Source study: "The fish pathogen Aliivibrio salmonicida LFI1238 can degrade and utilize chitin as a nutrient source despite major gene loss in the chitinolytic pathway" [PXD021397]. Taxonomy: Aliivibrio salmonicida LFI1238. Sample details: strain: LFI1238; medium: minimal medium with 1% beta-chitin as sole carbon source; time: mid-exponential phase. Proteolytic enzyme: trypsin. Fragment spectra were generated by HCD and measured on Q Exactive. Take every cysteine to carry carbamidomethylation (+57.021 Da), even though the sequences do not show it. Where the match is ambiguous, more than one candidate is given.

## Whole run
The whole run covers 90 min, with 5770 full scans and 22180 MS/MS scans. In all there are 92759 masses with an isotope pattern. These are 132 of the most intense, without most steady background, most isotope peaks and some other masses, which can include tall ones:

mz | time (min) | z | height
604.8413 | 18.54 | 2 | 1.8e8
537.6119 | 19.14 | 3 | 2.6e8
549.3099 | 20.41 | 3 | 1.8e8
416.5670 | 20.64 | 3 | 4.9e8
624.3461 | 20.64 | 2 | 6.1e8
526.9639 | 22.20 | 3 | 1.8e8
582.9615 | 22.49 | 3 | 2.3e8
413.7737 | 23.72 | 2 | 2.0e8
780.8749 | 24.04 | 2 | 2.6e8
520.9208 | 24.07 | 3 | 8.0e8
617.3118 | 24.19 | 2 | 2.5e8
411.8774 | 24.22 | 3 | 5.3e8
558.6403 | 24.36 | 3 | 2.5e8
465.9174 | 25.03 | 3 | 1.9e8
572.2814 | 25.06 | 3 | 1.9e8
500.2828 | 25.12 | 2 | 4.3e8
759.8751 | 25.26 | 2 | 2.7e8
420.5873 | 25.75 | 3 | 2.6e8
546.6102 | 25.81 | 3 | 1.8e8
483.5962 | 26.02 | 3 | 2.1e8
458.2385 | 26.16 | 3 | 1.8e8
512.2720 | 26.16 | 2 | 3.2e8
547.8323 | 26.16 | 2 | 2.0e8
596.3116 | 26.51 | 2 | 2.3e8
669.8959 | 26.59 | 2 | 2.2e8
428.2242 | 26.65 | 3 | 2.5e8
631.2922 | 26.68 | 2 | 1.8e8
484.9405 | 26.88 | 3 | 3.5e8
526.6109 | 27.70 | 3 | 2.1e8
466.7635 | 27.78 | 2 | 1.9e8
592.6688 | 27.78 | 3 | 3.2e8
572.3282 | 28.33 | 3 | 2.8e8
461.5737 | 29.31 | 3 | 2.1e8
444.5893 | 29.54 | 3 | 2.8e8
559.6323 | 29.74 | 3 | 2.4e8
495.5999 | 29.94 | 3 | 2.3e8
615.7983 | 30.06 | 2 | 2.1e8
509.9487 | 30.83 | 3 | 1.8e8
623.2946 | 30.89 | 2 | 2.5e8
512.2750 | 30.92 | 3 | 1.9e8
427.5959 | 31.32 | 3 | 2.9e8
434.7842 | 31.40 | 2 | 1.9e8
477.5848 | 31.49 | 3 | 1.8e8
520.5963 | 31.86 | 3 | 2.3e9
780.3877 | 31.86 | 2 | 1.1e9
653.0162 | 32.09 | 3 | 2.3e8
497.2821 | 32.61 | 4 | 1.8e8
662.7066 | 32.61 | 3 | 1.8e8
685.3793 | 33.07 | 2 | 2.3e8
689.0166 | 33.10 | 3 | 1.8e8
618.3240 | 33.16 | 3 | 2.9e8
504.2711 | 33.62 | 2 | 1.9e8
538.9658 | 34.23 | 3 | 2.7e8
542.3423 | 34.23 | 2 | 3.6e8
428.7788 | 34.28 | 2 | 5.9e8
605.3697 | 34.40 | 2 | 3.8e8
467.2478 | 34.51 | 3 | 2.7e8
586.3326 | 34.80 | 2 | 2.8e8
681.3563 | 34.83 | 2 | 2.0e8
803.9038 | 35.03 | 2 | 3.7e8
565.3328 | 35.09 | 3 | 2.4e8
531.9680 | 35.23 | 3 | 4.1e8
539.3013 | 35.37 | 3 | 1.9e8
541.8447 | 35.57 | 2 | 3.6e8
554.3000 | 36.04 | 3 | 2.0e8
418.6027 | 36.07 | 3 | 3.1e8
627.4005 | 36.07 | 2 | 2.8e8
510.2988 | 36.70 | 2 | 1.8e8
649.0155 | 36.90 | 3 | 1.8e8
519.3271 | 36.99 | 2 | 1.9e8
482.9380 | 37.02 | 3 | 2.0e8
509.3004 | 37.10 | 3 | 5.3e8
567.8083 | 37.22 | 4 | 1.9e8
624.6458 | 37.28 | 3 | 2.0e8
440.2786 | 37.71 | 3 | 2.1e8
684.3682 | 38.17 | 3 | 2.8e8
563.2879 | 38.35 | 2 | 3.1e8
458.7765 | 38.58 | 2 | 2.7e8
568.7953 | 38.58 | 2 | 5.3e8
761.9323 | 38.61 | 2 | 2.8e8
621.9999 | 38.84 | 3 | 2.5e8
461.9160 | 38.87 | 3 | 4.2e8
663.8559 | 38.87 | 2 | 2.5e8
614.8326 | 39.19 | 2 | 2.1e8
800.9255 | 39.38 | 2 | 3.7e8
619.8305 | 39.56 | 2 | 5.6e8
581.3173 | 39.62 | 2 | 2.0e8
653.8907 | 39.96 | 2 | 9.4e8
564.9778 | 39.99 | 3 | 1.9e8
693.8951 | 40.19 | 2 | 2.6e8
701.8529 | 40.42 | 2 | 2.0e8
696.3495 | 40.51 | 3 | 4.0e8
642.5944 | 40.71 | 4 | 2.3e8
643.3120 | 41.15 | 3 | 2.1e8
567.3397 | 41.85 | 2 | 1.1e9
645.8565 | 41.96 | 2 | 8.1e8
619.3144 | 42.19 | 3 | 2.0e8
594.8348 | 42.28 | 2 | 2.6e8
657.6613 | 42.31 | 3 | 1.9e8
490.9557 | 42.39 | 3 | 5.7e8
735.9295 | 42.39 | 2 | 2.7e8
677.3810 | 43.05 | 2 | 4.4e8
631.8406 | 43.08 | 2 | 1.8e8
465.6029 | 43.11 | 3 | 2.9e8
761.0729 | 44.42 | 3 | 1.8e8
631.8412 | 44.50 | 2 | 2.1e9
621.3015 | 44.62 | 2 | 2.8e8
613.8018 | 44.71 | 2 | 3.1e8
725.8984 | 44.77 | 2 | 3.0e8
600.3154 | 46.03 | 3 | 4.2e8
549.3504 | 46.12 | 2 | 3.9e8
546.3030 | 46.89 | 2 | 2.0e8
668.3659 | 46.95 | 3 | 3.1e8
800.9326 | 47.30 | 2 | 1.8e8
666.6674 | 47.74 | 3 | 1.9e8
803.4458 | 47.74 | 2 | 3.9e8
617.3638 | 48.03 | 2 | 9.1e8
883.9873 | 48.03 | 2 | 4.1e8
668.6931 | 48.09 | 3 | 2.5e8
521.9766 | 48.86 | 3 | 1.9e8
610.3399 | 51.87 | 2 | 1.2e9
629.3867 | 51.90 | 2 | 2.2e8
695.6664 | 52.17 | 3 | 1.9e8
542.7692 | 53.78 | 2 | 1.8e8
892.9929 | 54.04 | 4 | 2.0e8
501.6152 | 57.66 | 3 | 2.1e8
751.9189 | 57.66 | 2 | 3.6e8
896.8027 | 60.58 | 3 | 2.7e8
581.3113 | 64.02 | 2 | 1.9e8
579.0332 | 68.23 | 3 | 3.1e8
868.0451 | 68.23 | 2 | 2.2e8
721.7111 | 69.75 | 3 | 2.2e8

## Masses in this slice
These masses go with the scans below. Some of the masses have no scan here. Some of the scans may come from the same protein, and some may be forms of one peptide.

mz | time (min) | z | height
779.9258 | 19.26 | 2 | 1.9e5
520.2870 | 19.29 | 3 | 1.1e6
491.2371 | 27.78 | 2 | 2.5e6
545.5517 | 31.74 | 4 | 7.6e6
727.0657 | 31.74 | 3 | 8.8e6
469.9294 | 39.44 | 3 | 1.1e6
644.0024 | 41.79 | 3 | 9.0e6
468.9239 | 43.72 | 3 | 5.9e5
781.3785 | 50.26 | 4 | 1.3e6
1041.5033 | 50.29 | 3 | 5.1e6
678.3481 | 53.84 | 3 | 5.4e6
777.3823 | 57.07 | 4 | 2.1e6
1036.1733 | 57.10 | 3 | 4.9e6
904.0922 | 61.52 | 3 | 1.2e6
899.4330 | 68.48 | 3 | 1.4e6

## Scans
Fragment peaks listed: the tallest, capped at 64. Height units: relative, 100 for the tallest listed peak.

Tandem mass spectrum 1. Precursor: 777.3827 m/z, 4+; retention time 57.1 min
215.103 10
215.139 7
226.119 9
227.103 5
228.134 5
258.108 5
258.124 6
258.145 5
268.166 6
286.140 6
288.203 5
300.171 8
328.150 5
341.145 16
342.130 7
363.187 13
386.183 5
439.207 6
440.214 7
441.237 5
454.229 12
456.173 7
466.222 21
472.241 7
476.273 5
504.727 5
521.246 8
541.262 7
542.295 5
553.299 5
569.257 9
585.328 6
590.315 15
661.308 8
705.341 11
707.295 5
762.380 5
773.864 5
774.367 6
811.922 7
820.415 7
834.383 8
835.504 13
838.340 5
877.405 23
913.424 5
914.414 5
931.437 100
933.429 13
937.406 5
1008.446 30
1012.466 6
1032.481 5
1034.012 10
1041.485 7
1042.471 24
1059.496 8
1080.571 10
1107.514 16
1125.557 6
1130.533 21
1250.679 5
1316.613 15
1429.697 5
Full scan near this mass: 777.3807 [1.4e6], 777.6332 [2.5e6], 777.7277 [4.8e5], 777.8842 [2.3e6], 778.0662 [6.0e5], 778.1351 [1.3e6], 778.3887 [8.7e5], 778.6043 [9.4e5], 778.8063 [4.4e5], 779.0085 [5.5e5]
Ion assignments: 363.187: y3 +SEK; 476.273: y4 +L; 590.315: y5 +N; 705.341: y6 +D; 834.383: y7 +E; 931.437: y8 +P; 466.222: y8++; 1059.496: y9 +Q; 1130.533: y10 +A; 1316.613: y11 +W; 1429.697: y12 +L; 542.295: b5; 762.380: b7 +GY; 877.405: b8 +D; 439.207: b8++; 1008.446: b9 +M; 504.727: b9++; 1107.514: b10 +V; 661.308: b12++ +VD; 258.145: y2-H2O; 913.424: y8-H2O; 914.414: y8-NH3; 1041.485: y9-H2O; 1042.471: y9-NH3; 521.246: y9-H2O++; 773.864: b15-H2O++; 215.103: int VD; 215.139: int TL; 226.119: int QP; 227.103: int PE; 228.134: int NL; 258.108: int DAA; 258.124: int WA; 286.140: int VDA; 300.171: int LW; 342.130: int PED; 386.183: int WAQ; 456.173: int PEDN; 569.257: int PEDNL; 774.367: b15-H2O++ isotope
Candidate peptides:
#1 VANKEGYDMVVDAATLLWAQPEDNLSEK (almost certain, 99%)
Source protein: Chaperone protein skp (VSAL_I2418, B6EK48)

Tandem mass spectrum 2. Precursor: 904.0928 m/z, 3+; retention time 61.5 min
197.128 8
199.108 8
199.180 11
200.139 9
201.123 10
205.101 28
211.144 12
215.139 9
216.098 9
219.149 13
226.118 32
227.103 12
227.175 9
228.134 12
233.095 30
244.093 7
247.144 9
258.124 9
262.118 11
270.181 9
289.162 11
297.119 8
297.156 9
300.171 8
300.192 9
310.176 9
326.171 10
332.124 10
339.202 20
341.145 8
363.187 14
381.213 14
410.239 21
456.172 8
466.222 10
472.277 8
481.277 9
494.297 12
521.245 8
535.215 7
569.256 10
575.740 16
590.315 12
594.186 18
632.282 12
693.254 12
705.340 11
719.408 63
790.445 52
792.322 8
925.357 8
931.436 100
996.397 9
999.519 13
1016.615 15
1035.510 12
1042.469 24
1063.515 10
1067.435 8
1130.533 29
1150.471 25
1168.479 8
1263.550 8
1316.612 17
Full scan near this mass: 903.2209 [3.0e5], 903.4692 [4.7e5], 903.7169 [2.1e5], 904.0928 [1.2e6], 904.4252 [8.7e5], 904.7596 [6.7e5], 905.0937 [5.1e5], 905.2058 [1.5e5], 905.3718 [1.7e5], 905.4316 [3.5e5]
Relative to scan 1, this peptide measures about 396.25 Da lighter. Shared peaks include scan 1's y3, y5, y6, y8, y8++, y10 and y11.
Ion assignments: 363.187: y3 +SEK; 590.315: y5 +NL; 705.340: y6 +D; 931.436: y8 +PE; 466.222: y8++; 1130.533: y10 +AQ; 1316.612: y11 +W; 925.357: b8; 996.397: b9 +A; 1067.435: b10 +A; 1168.479: b11 +T; 1042.469: y9-NH3; 521.245: y9-H2O++; 332.124: b3-H2O; 594.186: b5-H2O; 693.254: b6-H2O; 792.322: b7-H2O; 1150.471: b11-H2O; 1263.550: b12-H2O; 297.156: int AQP; 456.172: int PEDN; 569.256: int PEDNL
Candidate peptides:
#1 EGYDM[Oxidation]VVDAATLLWAQPEDNLSEK (highly likely, 90%)
Source protein: Chaperone protein skp (VSAL_I2418, B6EK48)

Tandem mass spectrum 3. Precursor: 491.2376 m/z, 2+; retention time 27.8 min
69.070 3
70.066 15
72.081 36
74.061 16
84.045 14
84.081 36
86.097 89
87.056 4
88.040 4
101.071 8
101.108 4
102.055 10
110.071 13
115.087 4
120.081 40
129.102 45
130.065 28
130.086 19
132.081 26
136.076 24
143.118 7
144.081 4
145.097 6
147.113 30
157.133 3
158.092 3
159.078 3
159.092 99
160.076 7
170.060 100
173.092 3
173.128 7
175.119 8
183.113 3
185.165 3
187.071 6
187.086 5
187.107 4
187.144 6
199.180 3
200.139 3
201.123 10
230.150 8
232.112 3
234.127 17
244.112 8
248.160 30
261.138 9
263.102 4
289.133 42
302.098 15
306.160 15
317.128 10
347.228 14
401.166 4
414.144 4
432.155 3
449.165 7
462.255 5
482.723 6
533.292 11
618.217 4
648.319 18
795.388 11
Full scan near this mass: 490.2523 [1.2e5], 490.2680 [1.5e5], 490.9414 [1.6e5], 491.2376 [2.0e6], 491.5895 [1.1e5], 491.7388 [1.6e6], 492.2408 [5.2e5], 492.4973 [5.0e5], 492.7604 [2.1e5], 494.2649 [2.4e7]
Ion assignments: 147.113: y1 +K; 248.160: y2 +T; 347.228: y3 +V; 462.255: y4 +D; 533.292: y5 +A; 648.319: y6 +D; 795.388: y7 +F; 129.102: y1-H2O; 130.086: y1-NH3; 230.150: y2-H2O; 306.160: a2; 482.723: precursor-NH3++; 302.098: int DAD; 401.166: int DADV; 449.165: int FDAD; 72.081: imm V; 74.061: imm T; 84.081: imm K-NH3; 88.040: imm D; 101.108: imm K; 120.081: imm F; 159.092: imm W
Candidate peptides:
#1 WFDADVTK (almost certain, 99%)
Source protein: Amino acid ABC transporter,substrate-binding protein (VSAL_I0008, B6EP45)

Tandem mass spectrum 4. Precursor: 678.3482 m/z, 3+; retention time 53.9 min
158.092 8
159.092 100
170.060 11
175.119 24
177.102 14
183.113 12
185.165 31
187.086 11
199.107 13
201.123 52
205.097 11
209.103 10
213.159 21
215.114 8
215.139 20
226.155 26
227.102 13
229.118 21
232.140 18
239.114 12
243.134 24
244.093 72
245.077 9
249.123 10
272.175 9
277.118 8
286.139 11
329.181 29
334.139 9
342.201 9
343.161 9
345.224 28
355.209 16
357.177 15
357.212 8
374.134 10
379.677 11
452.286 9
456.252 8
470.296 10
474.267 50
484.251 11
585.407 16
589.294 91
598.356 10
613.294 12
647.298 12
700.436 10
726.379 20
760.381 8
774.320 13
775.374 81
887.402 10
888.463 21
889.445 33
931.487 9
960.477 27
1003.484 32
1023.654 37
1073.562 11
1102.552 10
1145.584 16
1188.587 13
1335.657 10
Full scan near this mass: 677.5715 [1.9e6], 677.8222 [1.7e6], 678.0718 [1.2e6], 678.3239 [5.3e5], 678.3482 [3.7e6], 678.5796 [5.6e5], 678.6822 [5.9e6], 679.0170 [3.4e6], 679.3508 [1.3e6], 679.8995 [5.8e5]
Ion assignments: 175.119: y1 +R; 232.140: y2 +G; 345.224: y3 +I; 474.267: y4 +E; 589.294: y5 +D; 775.374: y6 +W; 888.463: y7 +L; 1003.484: y8 +D; 1102.552: y9 +V; 960.477: y16++; 229.118: b2 +LD; 357.212: b3 +K; 470.296: b4 +L; 598.356: b5 +Q; 931.487: b8 +GFE; 1145.584: b10 +VD; 158.092: y1-NH3; 215.114: y2-NH3; 456.252: y4-H2O; 379.677: y6-NH3++; 452.286: b4-H2O; 201.123: a2; 177.102: int GF-CO; 205.097: int GF; 215.139: int EI-CO; 243.134: int EI; 245.077: int DE; 249.123: int FE-CO; 277.118: int FE; 334.139: int GFE; 159.092: imm W
Candidate peptides:
#1 LDKLQGFEVDLWDEIGR (almost certain, 99%)
Source protein: Amino acid ABC transporter,substrate-binding protein (VSAL_I0008, B6EP45)
Probable co-eluting peptide: AGDIVIEFDLAYLEEHAK (3+, m/z 678.35): 244.093: b3; 355.209: y3; 357.177: b4; 484.251: y4; 613.294: y5; 726.379: y6; 889.445: y7; 1073.562: y9; 1188.587: y10; 1335.657: y11

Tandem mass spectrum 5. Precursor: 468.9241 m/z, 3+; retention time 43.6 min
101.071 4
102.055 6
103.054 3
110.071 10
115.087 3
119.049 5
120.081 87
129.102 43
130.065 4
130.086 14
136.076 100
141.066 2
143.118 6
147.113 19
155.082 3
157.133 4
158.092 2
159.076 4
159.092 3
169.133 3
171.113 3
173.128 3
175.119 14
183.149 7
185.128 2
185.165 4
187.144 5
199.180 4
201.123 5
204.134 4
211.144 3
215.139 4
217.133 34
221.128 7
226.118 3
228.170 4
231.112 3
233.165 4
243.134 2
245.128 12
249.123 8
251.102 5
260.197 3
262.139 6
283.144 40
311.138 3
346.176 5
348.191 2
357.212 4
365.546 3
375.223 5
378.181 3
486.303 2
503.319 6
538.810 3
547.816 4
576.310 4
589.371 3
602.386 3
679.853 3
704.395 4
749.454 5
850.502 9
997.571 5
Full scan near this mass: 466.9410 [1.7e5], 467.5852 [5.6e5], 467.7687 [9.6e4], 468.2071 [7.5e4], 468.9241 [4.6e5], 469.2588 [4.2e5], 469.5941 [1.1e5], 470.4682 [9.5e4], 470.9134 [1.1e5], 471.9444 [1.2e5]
Ion assignments: 147.113: y1 +K; 262.139: y2 +D; 375.223: y3 +L; 503.319: y4 +K; 602.386: y5 +V; 749.454: y6 +F; 850.502: y7 +T; 997.571: y8 +F; 547.816: y9++ +P; 365.546: y9+++; 311.138: b2 +YF; 129.102: y1-H2O; 130.086: y1-NH3; 357.212: y3-H2O; 538.810: y9-H2O++; 283.144: a2; 217.133: int FP-CO; 221.128: int FT-CO; 228.170: int VK; 231.112: int FT-H2O; 245.128: int FP; 249.123: int FT; 346.176: int PFT; 348.191: int TFV; 120.081: imm F; 136.076: imm Y
Candidate peptides:
#1 YFPFTFVKLDK (almost certain, 99%)
Source protein: Amino acid ABC transporter,substrate-binding protein (VSAL_I0008, B6EP45)

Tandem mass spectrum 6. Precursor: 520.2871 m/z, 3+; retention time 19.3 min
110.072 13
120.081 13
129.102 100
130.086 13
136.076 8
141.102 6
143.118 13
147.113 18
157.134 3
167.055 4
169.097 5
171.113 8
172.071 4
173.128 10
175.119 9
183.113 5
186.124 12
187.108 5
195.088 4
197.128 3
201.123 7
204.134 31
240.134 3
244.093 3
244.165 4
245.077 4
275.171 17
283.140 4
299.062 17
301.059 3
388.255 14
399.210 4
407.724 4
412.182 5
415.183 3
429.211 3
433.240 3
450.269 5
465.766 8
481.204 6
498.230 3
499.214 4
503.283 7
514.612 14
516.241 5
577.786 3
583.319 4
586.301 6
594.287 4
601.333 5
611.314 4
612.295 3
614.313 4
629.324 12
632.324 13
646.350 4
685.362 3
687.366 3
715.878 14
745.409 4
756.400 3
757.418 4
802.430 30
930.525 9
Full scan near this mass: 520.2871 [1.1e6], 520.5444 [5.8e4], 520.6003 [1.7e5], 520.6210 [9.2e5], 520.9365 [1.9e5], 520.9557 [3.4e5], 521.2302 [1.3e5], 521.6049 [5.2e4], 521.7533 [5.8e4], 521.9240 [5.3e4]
Ion assignments: 147.113: y1 +K; 204.134: y2 +G; 275.171: y3 +A; 388.255: y4 +L; 503.283: y5 +D; 632.324: y6 +E; 745.409: y7 +I; 802.430: y8 +G; 930.525: y9 +K; 465.766: y9++; 687.366: y13++; 715.878: y14++ +G; 186.124: b2 +KG; 429.211: b4 +NE; 516.241: b5 +S; 629.324: b6 +I; 757.418: b7 +K; 407.724: b8++ +G; 586.301: b11++ +IED; 129.102: y1-H2O; 130.086: y1-NH3; 187.108: y2-NH3; 614.313: y6-H2O; 169.097: b2-NH3; 283.140: b3-NH3; 412.182: b4-NH3; 498.230: b5-H2O; 499.214: b5-NH3; 611.314: b6-H2O; 612.295: b6-NH3; 399.210: b8-NH3++; 577.786: b11-NH3++; 601.333: a6; 514.612: precursor-NH3+++; 143.118: int GI-CO; 171.113: int GI; 172.071: int GN; 173.128: int SI-CO; 183.113: int SI-H2O; 201.123: int SI; 244.093: int NE; 245.077: int ED; 415.183: int GIED
Candidate peptides:
#1 KGNESIKGIEDLAGK (almost certain, 99%)
Source protein: Amino acid ABC transporter,substrate-binding protein (VSAL_I0008, B6EP45)

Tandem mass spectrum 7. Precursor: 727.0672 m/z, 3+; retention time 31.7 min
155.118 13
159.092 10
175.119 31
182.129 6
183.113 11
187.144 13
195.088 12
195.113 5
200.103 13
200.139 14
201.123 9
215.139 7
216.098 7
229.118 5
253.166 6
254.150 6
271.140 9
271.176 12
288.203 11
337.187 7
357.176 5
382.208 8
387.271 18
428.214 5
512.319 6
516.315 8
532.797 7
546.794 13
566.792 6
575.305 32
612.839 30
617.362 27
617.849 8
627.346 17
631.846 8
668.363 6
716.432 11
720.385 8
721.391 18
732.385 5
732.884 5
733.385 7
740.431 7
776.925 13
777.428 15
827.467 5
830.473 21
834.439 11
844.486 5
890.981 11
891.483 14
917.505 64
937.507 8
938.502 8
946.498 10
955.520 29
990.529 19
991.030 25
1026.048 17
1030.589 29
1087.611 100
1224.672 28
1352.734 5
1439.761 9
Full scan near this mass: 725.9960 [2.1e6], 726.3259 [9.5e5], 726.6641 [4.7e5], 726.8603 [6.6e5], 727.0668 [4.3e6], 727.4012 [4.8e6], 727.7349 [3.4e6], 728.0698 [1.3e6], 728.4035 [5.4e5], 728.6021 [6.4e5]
Ion assignments: 175.119: y1 +R; 288.203: y2 +L; 387.271: y3 +V; 516.315: y4 +E; 617.362: y5 +T; 716.432: y6 +V; 830.473: y7 +N; 917.505: y8 +S; 1030.589: y9 +L; 1087.611: y10 +G; 1224.672: y11 +H; 612.839: y11++; 1352.734: y12 +Q; 1439.761: y13 +S; 720.385: y13++; 776.925: y14++ +L; 834.439: y15++ +D; 890.981: y16++ +L; 990.529: y18++ +AQ; 1026.048: y19++ +A; 200.139: b2 +KA; 271.176: b3 +A; 512.319: b5 +QL; 627.346: b6 +D; 740.431: b7 +L; 827.467: b8 +S; 955.520: b9 +Q; 546.794: b10++ +H; 575.305: b11++ +G; 631.846: b12++ +L; 732.385: b14++ +SN; 946.498: b18++; 182.129: b2-H2O; 183.113: b2-NH3; 253.166: b3-H2O; 254.150: b3-NH3; 382.208: b4-NH3; 937.507: b9-H2O; 938.502: b9-NH3; 566.792: b11-NH3++; 721.391: precursor-NH3+++; 195.088: int HG; 200.103: int AQ; 201.123: int LS; 216.098: int SQ; 229.118: int LD; 271.140: int AAQ; 357.176: int QLD; 428.214: int AQLD; 732.884: b14++ isotope; 733.385: b14++ 2nd isotope; 777.428: y14++ isotope; 891.483: y16++ isotope; 991.030: y18++ isotope
Candidate peptides:
#1 KAAQLDLSQHGLSNVTEVLR (almost certain, 99%)
Source protein: Phosphoenolpyruvate carboxykinase (ATP) (pckA, B6EGP7)

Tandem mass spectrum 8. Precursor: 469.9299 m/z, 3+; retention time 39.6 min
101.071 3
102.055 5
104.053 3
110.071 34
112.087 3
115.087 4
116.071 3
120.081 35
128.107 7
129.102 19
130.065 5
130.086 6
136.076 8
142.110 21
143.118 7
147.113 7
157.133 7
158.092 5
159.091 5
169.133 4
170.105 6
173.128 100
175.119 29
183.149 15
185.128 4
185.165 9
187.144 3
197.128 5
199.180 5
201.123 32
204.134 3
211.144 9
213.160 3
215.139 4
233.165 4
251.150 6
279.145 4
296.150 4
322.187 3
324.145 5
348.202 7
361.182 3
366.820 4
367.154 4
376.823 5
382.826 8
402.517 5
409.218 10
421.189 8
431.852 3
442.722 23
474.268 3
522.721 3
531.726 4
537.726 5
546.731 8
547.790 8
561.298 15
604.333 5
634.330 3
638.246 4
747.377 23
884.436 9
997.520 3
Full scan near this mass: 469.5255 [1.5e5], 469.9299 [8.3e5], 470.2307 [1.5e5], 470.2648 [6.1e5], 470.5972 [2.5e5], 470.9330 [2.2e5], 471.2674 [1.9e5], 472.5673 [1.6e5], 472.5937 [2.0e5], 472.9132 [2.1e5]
Ion assignments: 175.119: y1 +R; 361.182: y3 +AD; 474.268: y4 +I; 561.298: y5 +S; 747.377: y6 +W; 884.436: y7 +H; 442.722: y7++; 997.520: y8 +I; 547.790: y9++ +P; 604.333: y10++ +L; 201.123: b2 +SI; 158.092: y1-NH3; 173.128: a2; 157.133: int IA-CO; 183.149: int LP-CO; 185.128: int IA; 211.144: int LP; 251.150: int IH; 296.150: int HW-CO; 324.145: int HW; 348.202: int PIH; 110.071: imm H; 112.087: imm R-NH3; 159.091: imm W
Candidate peptides:
#1 SILPIHWSIADR (almost certain, 99%)
Source protein: Beta-lactamase (ampC, B6EJY3)

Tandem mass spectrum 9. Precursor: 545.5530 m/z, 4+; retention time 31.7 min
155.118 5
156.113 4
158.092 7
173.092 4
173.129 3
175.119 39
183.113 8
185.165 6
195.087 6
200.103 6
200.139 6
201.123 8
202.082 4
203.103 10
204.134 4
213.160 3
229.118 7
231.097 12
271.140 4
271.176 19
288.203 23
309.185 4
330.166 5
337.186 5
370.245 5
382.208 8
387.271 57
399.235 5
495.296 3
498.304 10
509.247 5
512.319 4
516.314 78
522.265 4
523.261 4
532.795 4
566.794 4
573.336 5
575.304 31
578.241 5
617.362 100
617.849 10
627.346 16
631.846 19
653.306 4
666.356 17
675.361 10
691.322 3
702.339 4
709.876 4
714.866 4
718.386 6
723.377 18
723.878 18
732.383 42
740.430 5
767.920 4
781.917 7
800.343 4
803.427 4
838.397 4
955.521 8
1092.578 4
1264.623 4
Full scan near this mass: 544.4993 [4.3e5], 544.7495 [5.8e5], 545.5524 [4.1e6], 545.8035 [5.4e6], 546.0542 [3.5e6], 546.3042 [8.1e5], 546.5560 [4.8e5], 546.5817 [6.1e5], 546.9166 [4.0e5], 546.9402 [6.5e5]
The same neutral mass as scan 7, at another charge and at about the same time. Recurring here: scan 7's b11++, b12++, b14++, y1, y2, y3, y4 and y5.
Ion assignments: 175.119: y1 +R; 288.203: y2 +L; 387.271: y3 +V; 516.314: y4 +E; 617.362: y5 +T; 309.185: y5++; 200.139: b2 +KA; 271.176: b3 +A; 399.235: b4 +Q; 512.319: b5 +L; 627.346: b6 +D; 740.430: b7 +L; 955.521: b9 +SQ; 1092.578: b10 +H; 575.304: b11++ +G; 631.846: b12++ +L; 675.361: b13++ +S; 732.383: b14++ +N; 781.917: b15++ +V; 158.092: y1-NH3; 370.245: y3-NH3; 498.304: y4-H2O; 767.920: y14-H2O++; 183.113: b2-NH3; 382.208: b4-NH3; 495.296: b5-NH3; 566.794: b11-NH3++; 666.356: b13-H2O++; 723.377: b14-H2O++; 173.129: int LS-CO; 185.165: int VL-CO; 195.087: int HG; 200.103: int AQ; 201.123: int LS; 202.082: int SN; 203.103: int TE-CO; 213.160: int VL; 229.118: int LD; 231.097: int TE; 271.140: int AAQ; 330.166: int VTE; 723.878: b14-H2O++ isotope
Candidate peptides:
#1 KAAQLDLSQHGLSNVTEVLR (almost certain, 99%)
Source protein: Phosphoenolpyruvate carboxykinase (ATP) (pckA, B6EGP7)

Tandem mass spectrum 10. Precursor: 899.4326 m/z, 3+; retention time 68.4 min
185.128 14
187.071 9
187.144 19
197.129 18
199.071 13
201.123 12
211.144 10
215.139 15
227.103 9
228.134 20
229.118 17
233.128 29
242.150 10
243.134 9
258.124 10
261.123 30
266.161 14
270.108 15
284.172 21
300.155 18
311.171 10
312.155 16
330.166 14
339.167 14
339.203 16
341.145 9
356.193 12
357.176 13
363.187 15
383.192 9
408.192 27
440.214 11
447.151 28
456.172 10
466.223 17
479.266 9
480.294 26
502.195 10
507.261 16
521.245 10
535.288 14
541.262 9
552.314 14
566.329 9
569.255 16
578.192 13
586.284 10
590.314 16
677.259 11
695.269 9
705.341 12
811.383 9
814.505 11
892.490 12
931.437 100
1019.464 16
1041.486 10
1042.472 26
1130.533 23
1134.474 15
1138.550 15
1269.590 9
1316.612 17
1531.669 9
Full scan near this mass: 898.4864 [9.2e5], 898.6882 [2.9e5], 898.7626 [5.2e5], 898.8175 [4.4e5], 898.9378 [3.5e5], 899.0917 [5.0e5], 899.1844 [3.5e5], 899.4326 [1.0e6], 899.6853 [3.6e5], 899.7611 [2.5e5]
Ion assignments: 363.187: y3 +SEK; 590.314: y5 +NL; 705.341: y6 +D; 931.437: y8 +PE; 466.223: y8++; 1130.533: y10 +AQ; 1316.612: y11 +W; 187.071: b2 +EG; 695.269: b6; 1041.486: y9-H2O; 1042.472: y9-NH3; 521.245: y9-H2O++; 447.151: b4-H2O; 578.192: b5-H2O; 677.259: b6-H2O; 1134.474: b11-H2O; 312.155: int LSE-H2O; 330.166: int LSE; 357.176: int VDAA; 456.172: int PEDN; 569.255: int PEDNL
Candidate peptides:
#1 EGYDMVVDAATLLWAQPEDNLSEK with an M+2 precursor (highly likely, 90%)
Source protein: Chaperone protein skp (VSAL_I2418, B6EK48)

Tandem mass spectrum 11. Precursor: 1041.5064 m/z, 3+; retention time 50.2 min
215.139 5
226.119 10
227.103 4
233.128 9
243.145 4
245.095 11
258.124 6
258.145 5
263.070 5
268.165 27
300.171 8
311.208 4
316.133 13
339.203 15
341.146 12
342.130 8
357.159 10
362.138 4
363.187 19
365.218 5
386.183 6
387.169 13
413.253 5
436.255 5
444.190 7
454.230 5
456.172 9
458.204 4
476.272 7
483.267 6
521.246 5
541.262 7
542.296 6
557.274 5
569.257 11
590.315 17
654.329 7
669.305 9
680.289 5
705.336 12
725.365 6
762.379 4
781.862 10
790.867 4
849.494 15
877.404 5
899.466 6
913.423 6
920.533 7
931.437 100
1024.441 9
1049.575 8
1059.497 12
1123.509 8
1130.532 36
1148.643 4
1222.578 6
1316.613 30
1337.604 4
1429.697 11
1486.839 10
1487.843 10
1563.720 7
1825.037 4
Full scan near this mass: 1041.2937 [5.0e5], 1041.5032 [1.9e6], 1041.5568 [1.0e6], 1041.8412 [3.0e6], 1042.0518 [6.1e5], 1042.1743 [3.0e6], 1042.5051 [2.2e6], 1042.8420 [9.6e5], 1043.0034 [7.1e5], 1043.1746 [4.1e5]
Against scan 1, the neutral mass is about 16.00 Da heavier. Recurring here: scan 1's y4, y5, y6, y8, y9, y10, y11 and y12. Moved by the same mass, divided by the ion's charge: that scan's b9 to 1024.441, b10 to 1123.509, b12++ to 669.305.
Ion assignments: 363.187: y3 +SEK; 476.272: y4 +L; 590.315: y5 +N; 705.336: y6 +D; 931.437: y8 +PE; 1059.497: y9 +Q; 1130.532: y10 +A; 1316.613: y11 +W; 1429.697: y12 +L; 413.253: b4; 542.296: b5 +E; 762.379: b7 +GY; 877.404: b8 +D; 1024.441: b9 +M[Oxidation]; 1123.509: b10 +V; 1222.578: b11 +V; 1337.604: b12 +D; 669.305: b12++; 790.867: b15++ +AAT; 258.145: y2-H2O; 913.423: y8-H2O; 521.246: y9-H2O++; 781.862: b15-H2O++; 215.139: int TL; 226.119: int QP; 227.103: int PE; 243.145: int NK; 258.124: int WA; 263.070: int DM[Oxidation]; 300.171: int LW; 342.130: int PED; 362.138: int DM[Oxidation]V; 386.183: int WAQ; 456.172: int PEDN; 569.257: int PEDNL
Candidate peptides:
#1 VANKEGYDM[Oxidation]VVDAATLLWAQPEDNLSEK (almost certain, 99%)
Source protein: Chaperone protein skp (VSAL_I2418, B6EK48)

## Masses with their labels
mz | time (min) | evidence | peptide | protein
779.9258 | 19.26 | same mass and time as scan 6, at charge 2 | KGNESIKGIEDLAGK | Amino acid ABC transporter,substrate-binding protein (B6EP45)
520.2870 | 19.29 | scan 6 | KGNESIKGIEDLAGK | Amino acid ABC transporter,substrate-binding protein (B6EP45)
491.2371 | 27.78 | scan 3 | WFDADVTK | Amino acid ABC transporter,substrate-binding protein (B6EP45)
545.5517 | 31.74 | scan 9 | KAAQLDLSQHGLSNVTEVLR | pckA
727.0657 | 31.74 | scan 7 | KAAQLDLSQHGLSNVTEVLR | pckA
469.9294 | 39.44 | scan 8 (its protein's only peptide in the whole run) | SILPIHWSIADR | ampC (rests on one peptide)
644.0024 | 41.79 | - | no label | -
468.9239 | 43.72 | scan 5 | YFPFTFVKLDK | Amino acid ABC transporter,substrate-binding protein (B6EP45)
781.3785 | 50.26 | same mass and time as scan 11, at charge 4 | VANKEGYDM[Oxidation]VVDAATLLWAQPEDNLSEK | Chaperone protein skp (B6EK48)
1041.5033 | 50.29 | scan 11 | VANKEGYDM[Oxidation]VVDAATLLWAQPEDNLSEK | Chaperone protein skp (B6EK48)
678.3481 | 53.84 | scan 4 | LDKLQGFEVDLWDEIGR | Amino acid ABC transporter,substrate-binding protein (B6EP45)
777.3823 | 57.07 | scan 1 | VANKEGYDMVVDAATLLWAQPEDNLSEK | Chaperone protein skp (B6EK48)
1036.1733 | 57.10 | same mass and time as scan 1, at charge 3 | VANKEGYDMVVDAATLLWAQPEDNLSEK | Chaperone protein skp (B6EK48)
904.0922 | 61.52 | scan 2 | EGYDM[Oxidation]VVDAATLLWAQPEDNLSEK | Chaperone protein skp (B6EK48)
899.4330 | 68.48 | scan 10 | EGYDMVVDAATLLWAQPEDNLSEK with an M+2 precursor | Chaperone protein skp (B6EK48)

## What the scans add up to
- Scans 1, 2, 10 and 11: 2 peptides of Chaperone protein skp (VSAL_I2418, B6EK48). These scans cover residues 138-165 of its 171 residues.
- Scans 3, 4, 5 and 6: 4 peptides of Amino acid ABC transporter,substrate-binding protein (VSAL_I0008, B6EP45). These scans cover residues 35-59, 118-132 and 243-250 of its 250 residues.